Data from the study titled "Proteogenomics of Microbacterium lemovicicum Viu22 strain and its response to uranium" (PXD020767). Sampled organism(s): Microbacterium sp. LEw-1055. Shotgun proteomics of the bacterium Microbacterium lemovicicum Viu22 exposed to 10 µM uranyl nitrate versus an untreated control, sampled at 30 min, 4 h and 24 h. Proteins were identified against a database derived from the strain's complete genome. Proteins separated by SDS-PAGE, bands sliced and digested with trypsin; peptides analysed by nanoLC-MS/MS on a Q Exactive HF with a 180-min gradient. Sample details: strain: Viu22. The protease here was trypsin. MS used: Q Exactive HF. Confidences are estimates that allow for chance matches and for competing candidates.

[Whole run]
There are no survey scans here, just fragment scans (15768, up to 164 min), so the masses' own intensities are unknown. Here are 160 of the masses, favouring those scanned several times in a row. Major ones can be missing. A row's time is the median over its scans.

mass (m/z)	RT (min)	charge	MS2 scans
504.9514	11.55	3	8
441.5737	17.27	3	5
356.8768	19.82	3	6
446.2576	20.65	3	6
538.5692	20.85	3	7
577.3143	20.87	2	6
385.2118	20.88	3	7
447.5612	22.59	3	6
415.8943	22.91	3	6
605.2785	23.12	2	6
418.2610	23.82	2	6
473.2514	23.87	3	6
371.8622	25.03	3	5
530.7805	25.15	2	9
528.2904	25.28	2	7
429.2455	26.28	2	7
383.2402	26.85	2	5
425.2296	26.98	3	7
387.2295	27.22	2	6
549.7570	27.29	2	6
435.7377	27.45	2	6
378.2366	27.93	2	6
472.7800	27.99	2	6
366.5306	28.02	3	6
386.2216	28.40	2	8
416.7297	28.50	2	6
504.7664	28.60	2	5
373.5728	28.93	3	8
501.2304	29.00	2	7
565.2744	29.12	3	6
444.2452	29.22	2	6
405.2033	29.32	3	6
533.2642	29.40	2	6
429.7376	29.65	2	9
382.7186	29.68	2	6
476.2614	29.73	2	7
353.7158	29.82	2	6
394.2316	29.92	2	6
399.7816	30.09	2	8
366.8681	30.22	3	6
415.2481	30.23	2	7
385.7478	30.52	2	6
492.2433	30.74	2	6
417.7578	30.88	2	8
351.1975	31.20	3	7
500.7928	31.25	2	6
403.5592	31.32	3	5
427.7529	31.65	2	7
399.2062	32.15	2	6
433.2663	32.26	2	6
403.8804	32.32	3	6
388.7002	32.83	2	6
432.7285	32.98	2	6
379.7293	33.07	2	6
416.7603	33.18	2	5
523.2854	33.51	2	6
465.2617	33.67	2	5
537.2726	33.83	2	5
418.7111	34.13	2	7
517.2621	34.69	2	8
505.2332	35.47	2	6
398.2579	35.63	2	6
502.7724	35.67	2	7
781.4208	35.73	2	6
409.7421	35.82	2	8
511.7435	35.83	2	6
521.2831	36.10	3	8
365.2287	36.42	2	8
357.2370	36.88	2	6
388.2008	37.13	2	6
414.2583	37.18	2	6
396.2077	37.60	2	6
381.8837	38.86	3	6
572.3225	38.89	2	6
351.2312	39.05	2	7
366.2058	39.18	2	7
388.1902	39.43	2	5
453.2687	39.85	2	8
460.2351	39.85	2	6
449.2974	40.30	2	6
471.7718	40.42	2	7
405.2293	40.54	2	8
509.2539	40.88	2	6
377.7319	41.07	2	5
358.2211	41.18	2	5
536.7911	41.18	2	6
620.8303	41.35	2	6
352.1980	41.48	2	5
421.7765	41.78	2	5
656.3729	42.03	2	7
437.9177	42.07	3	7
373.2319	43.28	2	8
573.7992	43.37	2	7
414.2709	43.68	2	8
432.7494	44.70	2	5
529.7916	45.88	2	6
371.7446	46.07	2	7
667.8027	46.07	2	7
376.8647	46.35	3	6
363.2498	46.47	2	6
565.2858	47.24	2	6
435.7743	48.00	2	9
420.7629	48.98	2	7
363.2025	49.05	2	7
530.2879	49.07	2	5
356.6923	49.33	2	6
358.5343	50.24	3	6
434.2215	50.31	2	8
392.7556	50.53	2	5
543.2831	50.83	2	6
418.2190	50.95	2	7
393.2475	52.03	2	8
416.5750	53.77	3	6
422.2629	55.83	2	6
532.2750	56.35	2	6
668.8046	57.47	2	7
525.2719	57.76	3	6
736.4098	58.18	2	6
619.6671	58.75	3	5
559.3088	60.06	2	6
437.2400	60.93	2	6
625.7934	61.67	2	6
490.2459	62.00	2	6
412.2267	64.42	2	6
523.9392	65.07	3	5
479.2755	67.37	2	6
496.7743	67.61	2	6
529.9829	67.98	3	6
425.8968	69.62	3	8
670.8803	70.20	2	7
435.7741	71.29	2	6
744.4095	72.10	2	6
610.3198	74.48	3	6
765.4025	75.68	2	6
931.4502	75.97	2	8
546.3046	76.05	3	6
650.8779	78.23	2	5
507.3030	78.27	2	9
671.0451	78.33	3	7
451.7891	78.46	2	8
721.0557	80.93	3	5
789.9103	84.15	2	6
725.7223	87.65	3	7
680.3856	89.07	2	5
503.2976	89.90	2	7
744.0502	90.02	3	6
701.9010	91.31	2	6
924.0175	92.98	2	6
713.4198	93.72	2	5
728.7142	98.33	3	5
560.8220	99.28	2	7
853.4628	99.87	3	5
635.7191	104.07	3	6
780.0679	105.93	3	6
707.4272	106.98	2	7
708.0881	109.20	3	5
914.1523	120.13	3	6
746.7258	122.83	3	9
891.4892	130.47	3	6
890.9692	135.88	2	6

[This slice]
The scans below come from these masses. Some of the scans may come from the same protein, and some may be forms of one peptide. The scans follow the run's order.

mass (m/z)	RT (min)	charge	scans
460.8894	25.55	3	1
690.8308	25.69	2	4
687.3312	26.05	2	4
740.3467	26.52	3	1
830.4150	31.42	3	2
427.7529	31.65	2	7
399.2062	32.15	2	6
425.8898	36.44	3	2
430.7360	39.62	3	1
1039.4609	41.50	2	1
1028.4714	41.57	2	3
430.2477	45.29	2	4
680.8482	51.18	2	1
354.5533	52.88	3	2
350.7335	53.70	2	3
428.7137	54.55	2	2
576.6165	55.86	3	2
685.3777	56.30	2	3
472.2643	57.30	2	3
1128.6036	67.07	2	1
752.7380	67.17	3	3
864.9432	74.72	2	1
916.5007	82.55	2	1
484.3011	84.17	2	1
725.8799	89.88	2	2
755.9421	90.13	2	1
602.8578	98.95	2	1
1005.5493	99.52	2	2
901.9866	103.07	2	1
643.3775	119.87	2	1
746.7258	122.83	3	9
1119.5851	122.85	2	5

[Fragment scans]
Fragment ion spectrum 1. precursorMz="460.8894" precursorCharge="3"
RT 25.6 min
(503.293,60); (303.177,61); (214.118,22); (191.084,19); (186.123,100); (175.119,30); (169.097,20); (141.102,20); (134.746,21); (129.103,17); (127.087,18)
Likeliest peptide: NVC[Carbamidomethyl]SATGSTSIQR
Match probability: 90%
Peak identities: 186.123 is a2, 303.177 is y2, 503.293 is y4, 175.119 is y1, 214.118 is b2

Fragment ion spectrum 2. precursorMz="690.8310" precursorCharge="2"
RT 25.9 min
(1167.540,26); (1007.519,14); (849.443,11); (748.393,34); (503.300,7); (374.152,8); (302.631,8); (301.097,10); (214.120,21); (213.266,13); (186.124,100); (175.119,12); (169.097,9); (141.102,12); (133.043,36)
Same neutral mass as scan 1, at another charge and at about the same time. Shared peaks include scan 1's b2, y1 and y4.
Likeliest peptide: NVC[Carbamidomethyl]SATGSTSIQR
Match probability: 99%
Peak identities: 186.124 is a2, 133.043 is immonium C(cam), 748.393 is y7, 1167.540 is y11, 214.120 is b2, 1007.519 is y10, 175.119 is y1, 849.443 is y8, 374.152 is b3, 503.300 is y4

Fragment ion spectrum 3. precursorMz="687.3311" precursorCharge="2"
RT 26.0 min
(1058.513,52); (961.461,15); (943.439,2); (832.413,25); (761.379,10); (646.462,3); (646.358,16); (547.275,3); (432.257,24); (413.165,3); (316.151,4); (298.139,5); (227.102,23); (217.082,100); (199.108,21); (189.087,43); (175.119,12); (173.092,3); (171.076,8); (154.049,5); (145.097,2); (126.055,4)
Likeliest peptide: SEVPEADVDKER
Match probability: 99%
Peak identities: 217.082 is b2, 1058.513 is y9, 189.087 is a2, 832.413 is y7, 432.257 is y3, 227.102 is internal PE, 199.108 is internal PE-28, 646.358 is y5, 961.461 is y8, 175.119 is y1, 761.379 is y6, 298.139 is b3-18, 316.151 is b3, 413.165 is internal PEAD

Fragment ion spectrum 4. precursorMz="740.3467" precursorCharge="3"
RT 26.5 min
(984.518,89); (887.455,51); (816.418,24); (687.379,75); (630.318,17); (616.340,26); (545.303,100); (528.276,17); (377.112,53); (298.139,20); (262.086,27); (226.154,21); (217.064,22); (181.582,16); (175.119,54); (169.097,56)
Likeliest peptide: M[Oxidation]NDAGTPKDTSTPAEAAPTTAR
Match probability: 90%
Peak identities: 545.303 is y5, 984.518 is y10, 687.379 is y7, 169.097 is internal PA, 175.119 is y1, 377.112 is b3, 887.455 is y9, 262.086 is b2, 616.340 is y6, 816.418 is y8, 226.154 is internal PK, 298.139 is internal PAE, 528.276 is y5-17

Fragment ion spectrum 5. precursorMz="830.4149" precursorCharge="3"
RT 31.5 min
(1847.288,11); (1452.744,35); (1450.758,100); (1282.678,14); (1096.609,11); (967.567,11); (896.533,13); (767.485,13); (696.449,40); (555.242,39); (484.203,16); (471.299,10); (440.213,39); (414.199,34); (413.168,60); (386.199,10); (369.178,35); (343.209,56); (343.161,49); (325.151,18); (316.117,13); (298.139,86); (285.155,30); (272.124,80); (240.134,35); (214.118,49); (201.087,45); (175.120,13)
Likeliest peptide: AAAEAAPAEDAAPAADEAEAPKKPAR
Match probability: 99%
Peak identities: 1450.758 is y14, 298.139 is internal PAE, 272.124 is internal AAE, 413.168 is internal PAED, 343.209 is y3, 343.161 is b4, 214.118 is b3, 201.087 is internal AE, 696.449 is y6, 555.242 is internal PAEDAA, 240.134 is internal AAP, 369.178 is internal EAAP, 414.199 is b5, 325.151 is b4-18, 484.203 is internal PAEDA, 1282.678 is y12, 175.120 is y1, 896.533 is y8, 767.485 is y7, 967.567 is y9, 1096.609 is y10, 471.299 is y4

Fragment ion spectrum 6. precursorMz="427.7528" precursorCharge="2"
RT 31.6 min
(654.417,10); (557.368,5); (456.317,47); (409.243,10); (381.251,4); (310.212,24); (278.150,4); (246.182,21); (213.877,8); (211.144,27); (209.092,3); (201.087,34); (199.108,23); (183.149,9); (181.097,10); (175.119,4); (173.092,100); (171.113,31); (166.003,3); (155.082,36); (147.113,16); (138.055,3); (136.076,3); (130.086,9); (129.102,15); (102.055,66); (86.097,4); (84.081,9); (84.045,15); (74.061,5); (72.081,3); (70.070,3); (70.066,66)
Likeliest peptide: AEPTPLVK
Match probability: 99%
Peak identities: 173.092 is a2, 70.066 is immonium P, 102.055 is immonium E, 456.317 is y4, 201.087 is b2, 171.113 is internal PT-28, 211.144 is internal PL, 310.212 is internal PLV, 199.108 is internal PT, 246.182 is y2, 147.113 is y1, 84.045 is immonium E-18, 129.102 is y1-18, 181.097 is internal PT-18, 409.243 is internal PTPL, 654.417 is y6, 183.149 is internal PL-28, 130.086 is y1-17, 84.081 is immonium K-17, 74.061 is immonium T, 557.368 is y5, 86.097 is immonium L/I, 72.081 is immonium V

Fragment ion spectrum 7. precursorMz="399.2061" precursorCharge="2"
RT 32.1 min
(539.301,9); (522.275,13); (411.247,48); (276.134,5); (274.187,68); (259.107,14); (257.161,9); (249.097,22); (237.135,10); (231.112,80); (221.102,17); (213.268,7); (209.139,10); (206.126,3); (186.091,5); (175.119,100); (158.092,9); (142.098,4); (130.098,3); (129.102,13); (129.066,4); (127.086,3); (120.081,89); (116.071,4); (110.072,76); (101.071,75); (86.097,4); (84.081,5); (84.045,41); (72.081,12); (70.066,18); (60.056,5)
Likeliest peptide: unassigned

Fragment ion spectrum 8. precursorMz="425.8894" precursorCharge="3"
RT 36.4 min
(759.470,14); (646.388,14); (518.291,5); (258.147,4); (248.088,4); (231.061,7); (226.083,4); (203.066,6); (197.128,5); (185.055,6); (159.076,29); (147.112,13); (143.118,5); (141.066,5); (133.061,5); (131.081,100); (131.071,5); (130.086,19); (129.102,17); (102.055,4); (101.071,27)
Likeliest peptide: SADDQITRLEK
Match probability: 90%
Peak identities: 131.081 is a2, 159.076 is b2, 101.071 is immonium Q, 130.086 is y1-17, 129.102 is y1-18, 759.470 is y6, 646.388 is y5, 147.112 is y1, 231.061 is internal DD, 203.066 is internal DD-28, 141.066 is b2-18, 102.055 is immonium E, 258.147 is y2-18

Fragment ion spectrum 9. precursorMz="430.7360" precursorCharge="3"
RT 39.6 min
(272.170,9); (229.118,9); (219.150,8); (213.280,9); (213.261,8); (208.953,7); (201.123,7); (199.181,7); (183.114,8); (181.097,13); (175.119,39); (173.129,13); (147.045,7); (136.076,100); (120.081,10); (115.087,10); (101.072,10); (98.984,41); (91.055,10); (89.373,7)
Likeliest peptide: not identified

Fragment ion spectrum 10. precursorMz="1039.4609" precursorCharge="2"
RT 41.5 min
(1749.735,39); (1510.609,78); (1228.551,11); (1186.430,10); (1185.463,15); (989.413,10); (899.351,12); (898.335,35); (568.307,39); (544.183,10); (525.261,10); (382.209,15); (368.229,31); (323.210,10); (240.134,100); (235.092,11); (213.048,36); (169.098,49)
Likeliest peptide: AEKPAAPVESAEPAADATDSE, carrying a sodium ion in place of a proton (+21.982 Da) at an undetermined site
Match probability: 40%
Other contenders: something unlisted (60%)
Peak identities: 240.134 is internal PAA, 1510.609 is y15, 169.098 is internal PA, 1749.735 is y18, 568.307 is b6, 898.335 is y9, 368.229 is internal KPAA, 235.092 is y2, 544.183 is y5

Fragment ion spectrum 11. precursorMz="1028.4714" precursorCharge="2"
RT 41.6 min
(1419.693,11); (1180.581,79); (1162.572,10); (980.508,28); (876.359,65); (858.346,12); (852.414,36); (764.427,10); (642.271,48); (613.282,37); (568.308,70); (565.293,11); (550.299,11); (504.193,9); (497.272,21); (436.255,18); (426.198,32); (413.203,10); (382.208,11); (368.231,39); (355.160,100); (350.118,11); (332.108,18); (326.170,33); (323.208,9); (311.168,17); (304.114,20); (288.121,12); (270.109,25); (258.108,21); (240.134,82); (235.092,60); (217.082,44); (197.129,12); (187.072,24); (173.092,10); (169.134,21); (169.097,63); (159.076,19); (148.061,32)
Likeliest peptide: AEKPAAPVESAEPAADATDSE
Match probability: 90%
Peak identities: 355.160 is internal PAAD, 240.134 is internal PAA, 1180.581 is b12, 568.308 is b6, 876.359 is y9, 169.097 is internal PA, 235.092 is y2, 217.082 is y2-18, 368.231 is internal KPAA, 613.282 is internal PVESAE, 326.170 is internal PVE, 148.061 is y1, 426.198 is internal PAADA, 980.508 is b10, 270.109 is internal ESA-18, 187.072 is internal AD, 497.272 is b5, 258.108 is internal AAD, 169.134 is internal PV-28, 304.114 is internal TDS, 159.076 is internal SA, 436.255 is internal PAAPV, 332.108 is y3-18, 311.168 is b3-18, 288.121 is internal ESA, 858.346 is y9-18, 197.129 is internal PV, 1419.693 is b15, 550.299 is b6-18, 350.118 is y3, 173.092 is a2, 413.203 is internal PVES, 764.427 is b8, 1162.572 is b12-18, 504.193 is y5-18

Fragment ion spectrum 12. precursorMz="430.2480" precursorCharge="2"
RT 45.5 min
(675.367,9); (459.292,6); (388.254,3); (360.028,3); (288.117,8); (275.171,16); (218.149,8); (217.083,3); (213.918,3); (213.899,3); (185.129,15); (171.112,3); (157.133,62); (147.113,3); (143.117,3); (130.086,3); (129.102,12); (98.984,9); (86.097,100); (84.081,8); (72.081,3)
Likeliest peptide: ALTDALGAK
Match probability: 99%
Peak identities: 86.097 is immonium L/I, 157.133 is a2, 275.171 is y3, 185.129 is b2, 129.102 is y1-18, 675.367 is y7, 218.149 is y2, 288.117 is internal TDA, 84.081 is immonium K-17, 459.292 is y5, 388.254 is y4, 130.086 is y1-17, 147.113 is y1, 143.117 is internal LG-28, 217.083 is internal TD, 171.112 is internal LG

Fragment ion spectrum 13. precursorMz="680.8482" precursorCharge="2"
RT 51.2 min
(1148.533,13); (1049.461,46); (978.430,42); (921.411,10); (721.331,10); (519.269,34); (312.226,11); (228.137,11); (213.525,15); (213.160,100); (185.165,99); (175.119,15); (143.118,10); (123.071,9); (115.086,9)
Likeliest peptide: LVVAGAESDAC[Carbamidomethyl]IR
Match probability: 99%
Peak identities: 213.160 is b2, 185.165 is a2, 1049.461 is y10, 978.430 is y9, 519.269 is y4, 175.119 is y1, 1148.533 is y11, 312.226 is b3, 721.331 is y6, 921.411 is y8

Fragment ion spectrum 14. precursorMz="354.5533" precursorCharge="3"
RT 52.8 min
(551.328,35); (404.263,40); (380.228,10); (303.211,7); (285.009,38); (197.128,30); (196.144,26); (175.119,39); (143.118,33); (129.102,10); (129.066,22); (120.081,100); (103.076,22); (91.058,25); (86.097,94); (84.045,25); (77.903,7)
Likeliest peptide: QIVGLFTKR
Match probability: 99%
Peak identities: 120.081 is immonium F, 86.097 is immonium L/I, 404.263 is y3, 175.119 is y1, 551.328 is y4, 84.045 is immonium Q-17, 380.228 is b4-18, 303.211 is y2

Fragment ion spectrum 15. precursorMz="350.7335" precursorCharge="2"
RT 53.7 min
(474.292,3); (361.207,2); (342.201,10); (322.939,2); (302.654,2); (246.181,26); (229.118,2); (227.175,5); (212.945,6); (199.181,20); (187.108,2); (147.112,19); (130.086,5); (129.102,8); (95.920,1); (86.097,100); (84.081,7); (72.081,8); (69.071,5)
Likeliest peptide: unassigned

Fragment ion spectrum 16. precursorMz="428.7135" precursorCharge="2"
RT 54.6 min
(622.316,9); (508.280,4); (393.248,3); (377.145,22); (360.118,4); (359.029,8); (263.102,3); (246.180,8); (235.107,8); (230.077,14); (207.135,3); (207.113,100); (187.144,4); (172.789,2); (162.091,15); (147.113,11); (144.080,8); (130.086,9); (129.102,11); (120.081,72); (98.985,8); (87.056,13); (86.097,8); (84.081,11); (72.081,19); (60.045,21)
Likeliest peptide: SFNDFVK
Match probability: 99%
Peak identities: 207.113 is a2, 120.081 is immonium F, 377.145 is internal FND, 60.045 is a1, 72.081 is immonium V, 230.077 is internal ND, 87.056 is immonium N, 147.113 is y1, 84.081 is immonium K-17, 129.102 is y1-18, 130.086 is y1-17, 622.316 is y5, 246.180 is y2, 235.107 is b2, 508.280 is y4, 393.248 is y3, 263.102 is internal DF

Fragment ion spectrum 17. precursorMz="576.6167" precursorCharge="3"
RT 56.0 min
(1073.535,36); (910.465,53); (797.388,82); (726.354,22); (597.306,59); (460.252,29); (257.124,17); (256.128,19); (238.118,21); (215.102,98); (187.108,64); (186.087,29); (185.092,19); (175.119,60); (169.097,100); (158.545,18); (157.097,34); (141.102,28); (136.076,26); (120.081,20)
Likeliest peptide: VDSPAGQYLAEHGVER
Match probability: 99%
Peak identities: 169.097 is internal PA, 215.102 is b2, 797.388 is y7, 187.108 is a2, 175.119 is y1, 597.306 is y5, 910.465 is y8, 1073.535 is y9, 157.097 is internal GV, 460.252 is y4, 186.087 is internal GQ, 141.102 is internal PA-28, 136.076 is immonium Y, 726.354 is y6, 238.118 is internal SPA-18, 185.092 is internal SP, 256.128 is internal SPA, 257.124 is internal AGQ

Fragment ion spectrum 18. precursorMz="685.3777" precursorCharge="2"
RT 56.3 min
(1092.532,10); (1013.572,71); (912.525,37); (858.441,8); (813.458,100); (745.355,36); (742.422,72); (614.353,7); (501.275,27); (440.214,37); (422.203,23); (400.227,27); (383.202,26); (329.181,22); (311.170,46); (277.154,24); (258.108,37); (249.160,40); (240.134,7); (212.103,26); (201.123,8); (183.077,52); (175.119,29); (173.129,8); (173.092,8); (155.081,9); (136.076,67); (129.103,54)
Likeliest peptide: EAGVTVAGALTPQR
Match probability: 99%
Peak identities: 813.458 is y8, 742.422 is y7, 1013.572 is y10, 183.077 is b2-18, 258.108 is b3, 912.525 is y9, 440.214 is b5-18, 175.119 is y1, 400.227 is y3, 501.275 is y4, 383.202 is y3-17, 329.181 is internal AGVT, 173.092 is a2, 173.129 is internal VT-28, 201.123 is internal VT, 614.353 is y5

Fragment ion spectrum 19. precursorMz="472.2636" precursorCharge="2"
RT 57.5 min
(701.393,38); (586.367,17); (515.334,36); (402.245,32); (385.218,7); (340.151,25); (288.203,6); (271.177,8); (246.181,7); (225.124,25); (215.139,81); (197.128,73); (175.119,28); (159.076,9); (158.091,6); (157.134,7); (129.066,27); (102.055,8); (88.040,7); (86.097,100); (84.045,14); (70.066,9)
Likeliest peptide: EIDAINLR
Match probability: 99%
Source protein: UDP-glucose 6-dehydrogenase (DC432_05145, A0A2T7WQZ0, Microbacterium testaceum)
Peak identities: 86.097 is immonium L/I, 215.139 is a2, 701.393 is y6, 515.334 is y4, 402.245 is y3, 175.119 is y1, 225.124 is b2-18, 340.151 is b3-18, 586.367 is y5, 84.045 is immonium E-18, 271.177 is y2-17, 102.055 is a1, 88.040 is immonium D, 385.218 is y3-17, 288.203 is y2, 158.091 is y1-17

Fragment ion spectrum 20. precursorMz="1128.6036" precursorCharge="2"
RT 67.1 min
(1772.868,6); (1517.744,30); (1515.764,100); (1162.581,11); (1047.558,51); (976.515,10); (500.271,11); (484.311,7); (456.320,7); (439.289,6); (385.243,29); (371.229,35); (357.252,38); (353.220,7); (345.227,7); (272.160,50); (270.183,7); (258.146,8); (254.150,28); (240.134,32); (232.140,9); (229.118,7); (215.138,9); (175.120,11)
Likeliest peptide: ITGLVEKPNAADAPSNYAVIGR
Match probability: 99%
Peak identities: 1515.764 is y15, 1047.558 is y10, 272.160 is b3, 357.252 is a4, 371.229 is internal TGLV, 240.134 is internal EK-18, 385.243 is b4, 254.150 is b3-18, 175.120 is y1, 1162.581 is y11, 976.515 is y9, 215.138 is b2, 232.140 is y2, 258.146 is internal EK, 456.320 is a5, 484.311 is b5, 270.183 is internal GLV, 345.227 is y3, 229.118 is internal VE, 1772.868 is y17

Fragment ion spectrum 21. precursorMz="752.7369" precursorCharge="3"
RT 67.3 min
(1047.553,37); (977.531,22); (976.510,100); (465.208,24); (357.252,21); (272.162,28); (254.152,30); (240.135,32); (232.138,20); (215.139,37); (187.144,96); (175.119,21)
Same neutral mass as scan 20, in a different charge state and at about the same time. Recurring here: that scan's b2, b3, y1, y2, y9 and y10.
Likeliest peptide: ITGLVEKPNAADAPSNYAVIGR
Match probability: 90%
Peak identities: 976.510 is y9, 187.144 is a2, 1047.553 is y10, 215.139 is b2, 254.152 is b3-18, 272.162 is b3, 175.119 is y1, 232.138 is y2

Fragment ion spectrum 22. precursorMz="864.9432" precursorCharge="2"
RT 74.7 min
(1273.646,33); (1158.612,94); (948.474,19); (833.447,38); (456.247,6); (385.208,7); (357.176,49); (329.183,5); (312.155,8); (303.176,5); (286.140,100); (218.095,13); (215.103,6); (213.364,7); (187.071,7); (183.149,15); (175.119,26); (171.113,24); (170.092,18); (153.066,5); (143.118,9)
Likeliest peptide: ADVAVDPIDGTSLTAAGR
Match probability: 99%
Peak identities: 286.140 is b3, 1158.612 is y12, 357.176 is b4, 833.447 is y9, 1273.646 is y13, 175.119 is y1, 171.113 is internal VA, 948.474 is y10, 143.118 is internal VA-28, 312.155 is internal VDP, 385.208 is internal DVAV, 187.071 is b2, 456.247 is b5, 215.103 is internal DV, 329.183 is a4, 303.176 is y3

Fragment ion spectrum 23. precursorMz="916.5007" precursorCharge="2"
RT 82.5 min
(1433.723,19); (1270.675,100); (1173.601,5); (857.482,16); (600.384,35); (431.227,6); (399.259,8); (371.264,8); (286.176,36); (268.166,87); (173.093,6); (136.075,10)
Likeliest peptide: ATIIYPSTQAADGIALAR
Match probability: 90%
Peak identities: 1270.675 is y13, 268.166 is b3-18, 286.176 is b3, 600.384 is y6, 1433.723 is y14, 857.482 is y9, 136.075 is immonium Y, 399.259 is b4, 371.264 is a4, 173.093 is b2, 1173.601 is y12

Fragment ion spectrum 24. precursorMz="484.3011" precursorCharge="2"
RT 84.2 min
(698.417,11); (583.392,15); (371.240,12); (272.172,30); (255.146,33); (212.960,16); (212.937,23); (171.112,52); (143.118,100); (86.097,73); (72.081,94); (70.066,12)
Likeliest peptide: GIVDVLVPR
Match probability: 85%
Other contenders: GLVDVLVPR (15%)
Leucine and isoleucine cannot be told apart here.
Source protein: Gamma-glutamyl phosphate reductase (proA, A0A2T7WPD1, Microbacterium testaceum)
Peak identities, assuming the first: 143.118 is a2, 72.081 is immonium V, 86.097 is immonium L/I, 171.112 is b2, 255.146 is y2-17, 272.172 is y2, 583.392 is y5, 70.066 is immonium P, 371.240 is y3, 698.417 is y6

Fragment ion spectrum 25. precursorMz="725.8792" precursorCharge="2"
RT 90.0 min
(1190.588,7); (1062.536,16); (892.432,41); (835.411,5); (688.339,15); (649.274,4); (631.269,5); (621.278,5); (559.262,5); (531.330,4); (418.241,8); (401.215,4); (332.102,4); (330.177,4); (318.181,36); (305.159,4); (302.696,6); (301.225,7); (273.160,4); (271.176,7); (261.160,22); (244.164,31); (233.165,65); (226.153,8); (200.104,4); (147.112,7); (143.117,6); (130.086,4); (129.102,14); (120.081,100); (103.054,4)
Likeliest peptide: FLGAGIGFGGGC[Carbamidomethyl]LPK
Match probability: 99%
Source protein: UDP-glucose 6-dehydrogenase (DC432_05145, A0A2T7WQZ0, Microbacterium testaceum)
Peak identities: 120.081 is immonium F, 233.165 is a2, 892.432 is y9, 318.181 is b3, 244.164 is y2, 261.160 is b2, 1062.536 is y11, 688.339 is y7, 129.102 is y1-18, 226.153 is y2-18, 147.112 is y1, 1190.588 is y13, 835.411 is y8, 130.086 is y1-17, 332.102 is internal GGGC[Carbamidomethyl]

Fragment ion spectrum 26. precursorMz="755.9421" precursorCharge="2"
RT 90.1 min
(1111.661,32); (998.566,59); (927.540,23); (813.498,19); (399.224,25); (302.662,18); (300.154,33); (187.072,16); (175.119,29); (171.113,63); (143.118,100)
Likeliest peptide: GIEVLANQVALQVR selected as M+1
Match probability: 99%
Peak identities: 143.118 is a2, 171.113 is b2, 998.566 is y9, 300.154 is b3, 1111.661 is y10, 175.119 is y1, 399.224 is b4, 927.540 is y8, 813.498 is y7

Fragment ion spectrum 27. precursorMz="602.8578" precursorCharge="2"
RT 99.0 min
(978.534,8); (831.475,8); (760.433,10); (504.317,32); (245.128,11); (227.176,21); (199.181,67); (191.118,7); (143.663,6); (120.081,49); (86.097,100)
Likeliest peptide: LIFANAAPFLK
Match probability: 90%
Source protein: Aldehyde dehydrogenase (MTE01_02570, A0A4Y3QGM3, Microbacterium testaceum)
Peak identities: 86.097 is immonium L/I, 199.181 is a2, 120.081 is immonium F, 504.317 is y4, 227.176 is b2, 245.128 is internal PF, 760.433 is y7, 831.475 is y8, 978.534 is y9

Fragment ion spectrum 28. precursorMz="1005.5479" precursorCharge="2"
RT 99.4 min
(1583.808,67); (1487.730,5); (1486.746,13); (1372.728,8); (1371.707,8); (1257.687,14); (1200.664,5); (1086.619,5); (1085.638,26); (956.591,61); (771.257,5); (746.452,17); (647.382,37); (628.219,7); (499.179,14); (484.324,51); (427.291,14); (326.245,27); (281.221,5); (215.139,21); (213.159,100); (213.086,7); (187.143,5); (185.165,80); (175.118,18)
Likeliest peptide: VILTPDNGDEPIVYPVLR
Match probability: 99%
Peak identities: 213.159 is b2, 185.165 is a2, 1583.808 is y14, 956.591 is y8, 484.324 is y4, 647.382 is y5, 326.245 is b3, 1085.638 is y9, 215.139 is internal LT, 175.118 is y1, 746.452 is y6, 499.179 is internal PDNGD, 1257.687 is y11, 427.291 is b4, 1486.746 is y13, 1371.707 is y12, 213.086 is internal PD, 628.219 is internal PDNGDE, 1200.664 is y10, 187.143 is internal LT-28

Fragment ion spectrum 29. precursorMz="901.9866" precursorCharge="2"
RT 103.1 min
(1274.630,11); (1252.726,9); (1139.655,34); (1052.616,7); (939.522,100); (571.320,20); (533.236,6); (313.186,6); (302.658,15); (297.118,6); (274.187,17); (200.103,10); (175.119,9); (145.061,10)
Likeliest peptide: SGSTFALSLPTGLPAEVR
Match probability: 90%
Peak identities: 939.522 is y9, 1139.655 is y11, 571.320 is y5, 274.187 is y2, 145.061 is b2, 175.119 is y1, 1252.726 is y12, 1052.616 is y10, 533.236 is b6-18

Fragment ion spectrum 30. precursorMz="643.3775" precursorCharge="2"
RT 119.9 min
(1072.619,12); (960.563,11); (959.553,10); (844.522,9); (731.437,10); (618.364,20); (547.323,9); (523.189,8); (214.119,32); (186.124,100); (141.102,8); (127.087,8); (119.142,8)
Likeliest peptide: NVLDLLALTTGR
Match probability: 99%
Peak identities: 186.124 is a2, 214.119 is b2, 618.364 is y6, 1072.619 is y10, 960.563 is y9 iso1, 731.437 is y7, 959.553 is y9, 547.323 is y5, 844.522 is y8

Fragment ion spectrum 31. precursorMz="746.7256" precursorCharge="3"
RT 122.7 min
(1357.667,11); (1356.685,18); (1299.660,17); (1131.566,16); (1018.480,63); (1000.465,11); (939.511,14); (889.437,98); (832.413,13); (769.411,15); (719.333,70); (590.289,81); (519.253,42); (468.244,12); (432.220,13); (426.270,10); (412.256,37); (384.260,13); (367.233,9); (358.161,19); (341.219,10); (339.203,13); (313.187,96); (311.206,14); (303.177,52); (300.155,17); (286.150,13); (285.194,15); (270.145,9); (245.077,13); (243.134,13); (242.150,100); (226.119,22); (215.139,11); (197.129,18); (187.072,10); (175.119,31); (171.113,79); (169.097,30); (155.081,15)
Likeliest peptide: AVAAVIDELGPAIEGLEASEQR
Match probability: 99%
Peak identities: 242.150 is b3, 889.437 is y8, 313.187 is b4, 590.289 is y5, 171.113 is b2, 719.333 is y6, 1018.480 is y9, 303.177 is y2, 519.253 is y4, 412.256 is b5, 175.119 is y1, 169.097 is internal PA, 226.119 is internal GPA, 358.161 is internal IDE, 1356.685 is y13, 1299.660 is y12, 300.155 is internal ELG, 1131.566 is y10, 285.194 is a4, 769.411 is b8, 155.081 is internal GP, 939.511 is b10, 245.077 is internal DE, 832.413 is y7, 432.220 is y3, 384.260 is a5, 243.134 is internal EL, 286.150 is y2-17, 339.203 is internal LGPA, 468.244 is internal PAIEG, 1000.465 is y9-18, 215.139 is internal EL-28, 341.219 is internal VAAV, 187.072 is internal EG

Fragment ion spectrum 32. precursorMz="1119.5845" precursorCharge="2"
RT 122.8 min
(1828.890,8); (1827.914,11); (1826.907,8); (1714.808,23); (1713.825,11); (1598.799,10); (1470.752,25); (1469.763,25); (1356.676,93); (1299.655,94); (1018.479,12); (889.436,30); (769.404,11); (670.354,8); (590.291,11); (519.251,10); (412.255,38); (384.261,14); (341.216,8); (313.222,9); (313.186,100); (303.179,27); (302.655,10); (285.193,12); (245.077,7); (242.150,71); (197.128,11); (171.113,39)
Same neutral mass as scan 31, in a different charge state and at about the same time. Recurring here: that scan's b8, y2, y4, y5, y8, y9, y12 and y13.
Likeliest peptide: AVAAVIDELGPAIEGLEASEQR
Match probability: 99%
Peak identities: 313.186 is b4, 1299.655 is y12, 1356.676 is y13, 242.150 is b3, 171.113 is b2, 412.255 is b5, 889.436 is y8, 303.179 is y2, 1469.763 is y14, 384.261 is a5, 285.193 is a4, 1018.479 is y9, 769.404 is b8, 1713.825 is y16, 590.291 is y5, 1827.914 is y17 iso1, 1598.799 is y15, 519.251 is y4, 1826.907 is y17, 341.216 is internal VAAV, 245.077 is internal DE

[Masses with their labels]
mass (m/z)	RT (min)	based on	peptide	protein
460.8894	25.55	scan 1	NVC[Carbamidomethyl]SATGSTSIQR	-
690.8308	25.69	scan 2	NVC[Carbamidomethyl]SATGSTSIQR	-
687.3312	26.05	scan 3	SEVPEADVDKER	-
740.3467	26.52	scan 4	M[Oxidation]NDAGTPKDTSTPAEAAPTTAR	-
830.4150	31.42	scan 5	AAAEAAPAEDAAPAADEAEAPKKPAR	-
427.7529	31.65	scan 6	AEPTPLVK	-
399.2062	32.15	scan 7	unlabelled	-
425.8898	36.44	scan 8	SADDQITRLEK	-
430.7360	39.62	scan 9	unlabelled	-
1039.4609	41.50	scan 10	AEKPAAPVESAEPAADATDSE and a sodium ion in place of a proton (+21.982 Da), position not fixed by the fragments (only a guess)	-
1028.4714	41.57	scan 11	AEKPAAPVESAEPAADATDSE	-
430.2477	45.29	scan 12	ALTDALGAK	-
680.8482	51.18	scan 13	LVVAGAESDAC[Carbamidomethyl]IR	-
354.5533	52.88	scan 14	QIVGLFTKR	-
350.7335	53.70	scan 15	unlabelled	-
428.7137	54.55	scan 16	SFNDFVK	-
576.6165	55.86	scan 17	VDSPAGQYLAEHGVER	-
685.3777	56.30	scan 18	EAGVTVAGALTPQR	-
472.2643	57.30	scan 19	EIDAINLR	UDP-glucose 6-dehydrogenase (A0A2T7WQZ0)
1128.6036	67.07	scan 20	ITGLVEKPNAADAPSNYAVIGR	-
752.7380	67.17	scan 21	ITGLVEKPNAADAPSNYAVIGR	-
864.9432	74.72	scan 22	ADVAVDPIDGTSLTAAGR	-
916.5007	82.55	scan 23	ATIIYPSTQAADGIALAR	-
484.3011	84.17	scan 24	GIVDVLVPR	proA
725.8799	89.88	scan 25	FLGAGIGFGGGC[Carbamidomethyl]LPK	UDP-glucose 6-dehydrogenase (A0A2T7WQZ0)
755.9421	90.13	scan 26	GIEVLANQVALQVR selected as M+1	-
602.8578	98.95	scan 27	LIFANAAPFLK	Aldehyde dehydrogenase (A0A4Y3QGM3)
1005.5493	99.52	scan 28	VILTPDNGDEPIVYPVLR	-
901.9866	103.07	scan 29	SGSTFALSLPTGLPAEVR	-
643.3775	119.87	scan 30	NVLDLLALTTGR	-
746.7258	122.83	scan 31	AVAAVIDELGPAIEGLEASEQR	-
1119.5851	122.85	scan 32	AVAAVIDELGPAIEGLEASEQR	-

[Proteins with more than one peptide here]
- Scans 19 and 25: 2 peptides of UDP-glucose 6-dehydrogenase (DC432_05145, A0A2T7WQZ0, Microbacterium testaceum). These scans cover residues 256-270 and 293-300 of its 441 residues.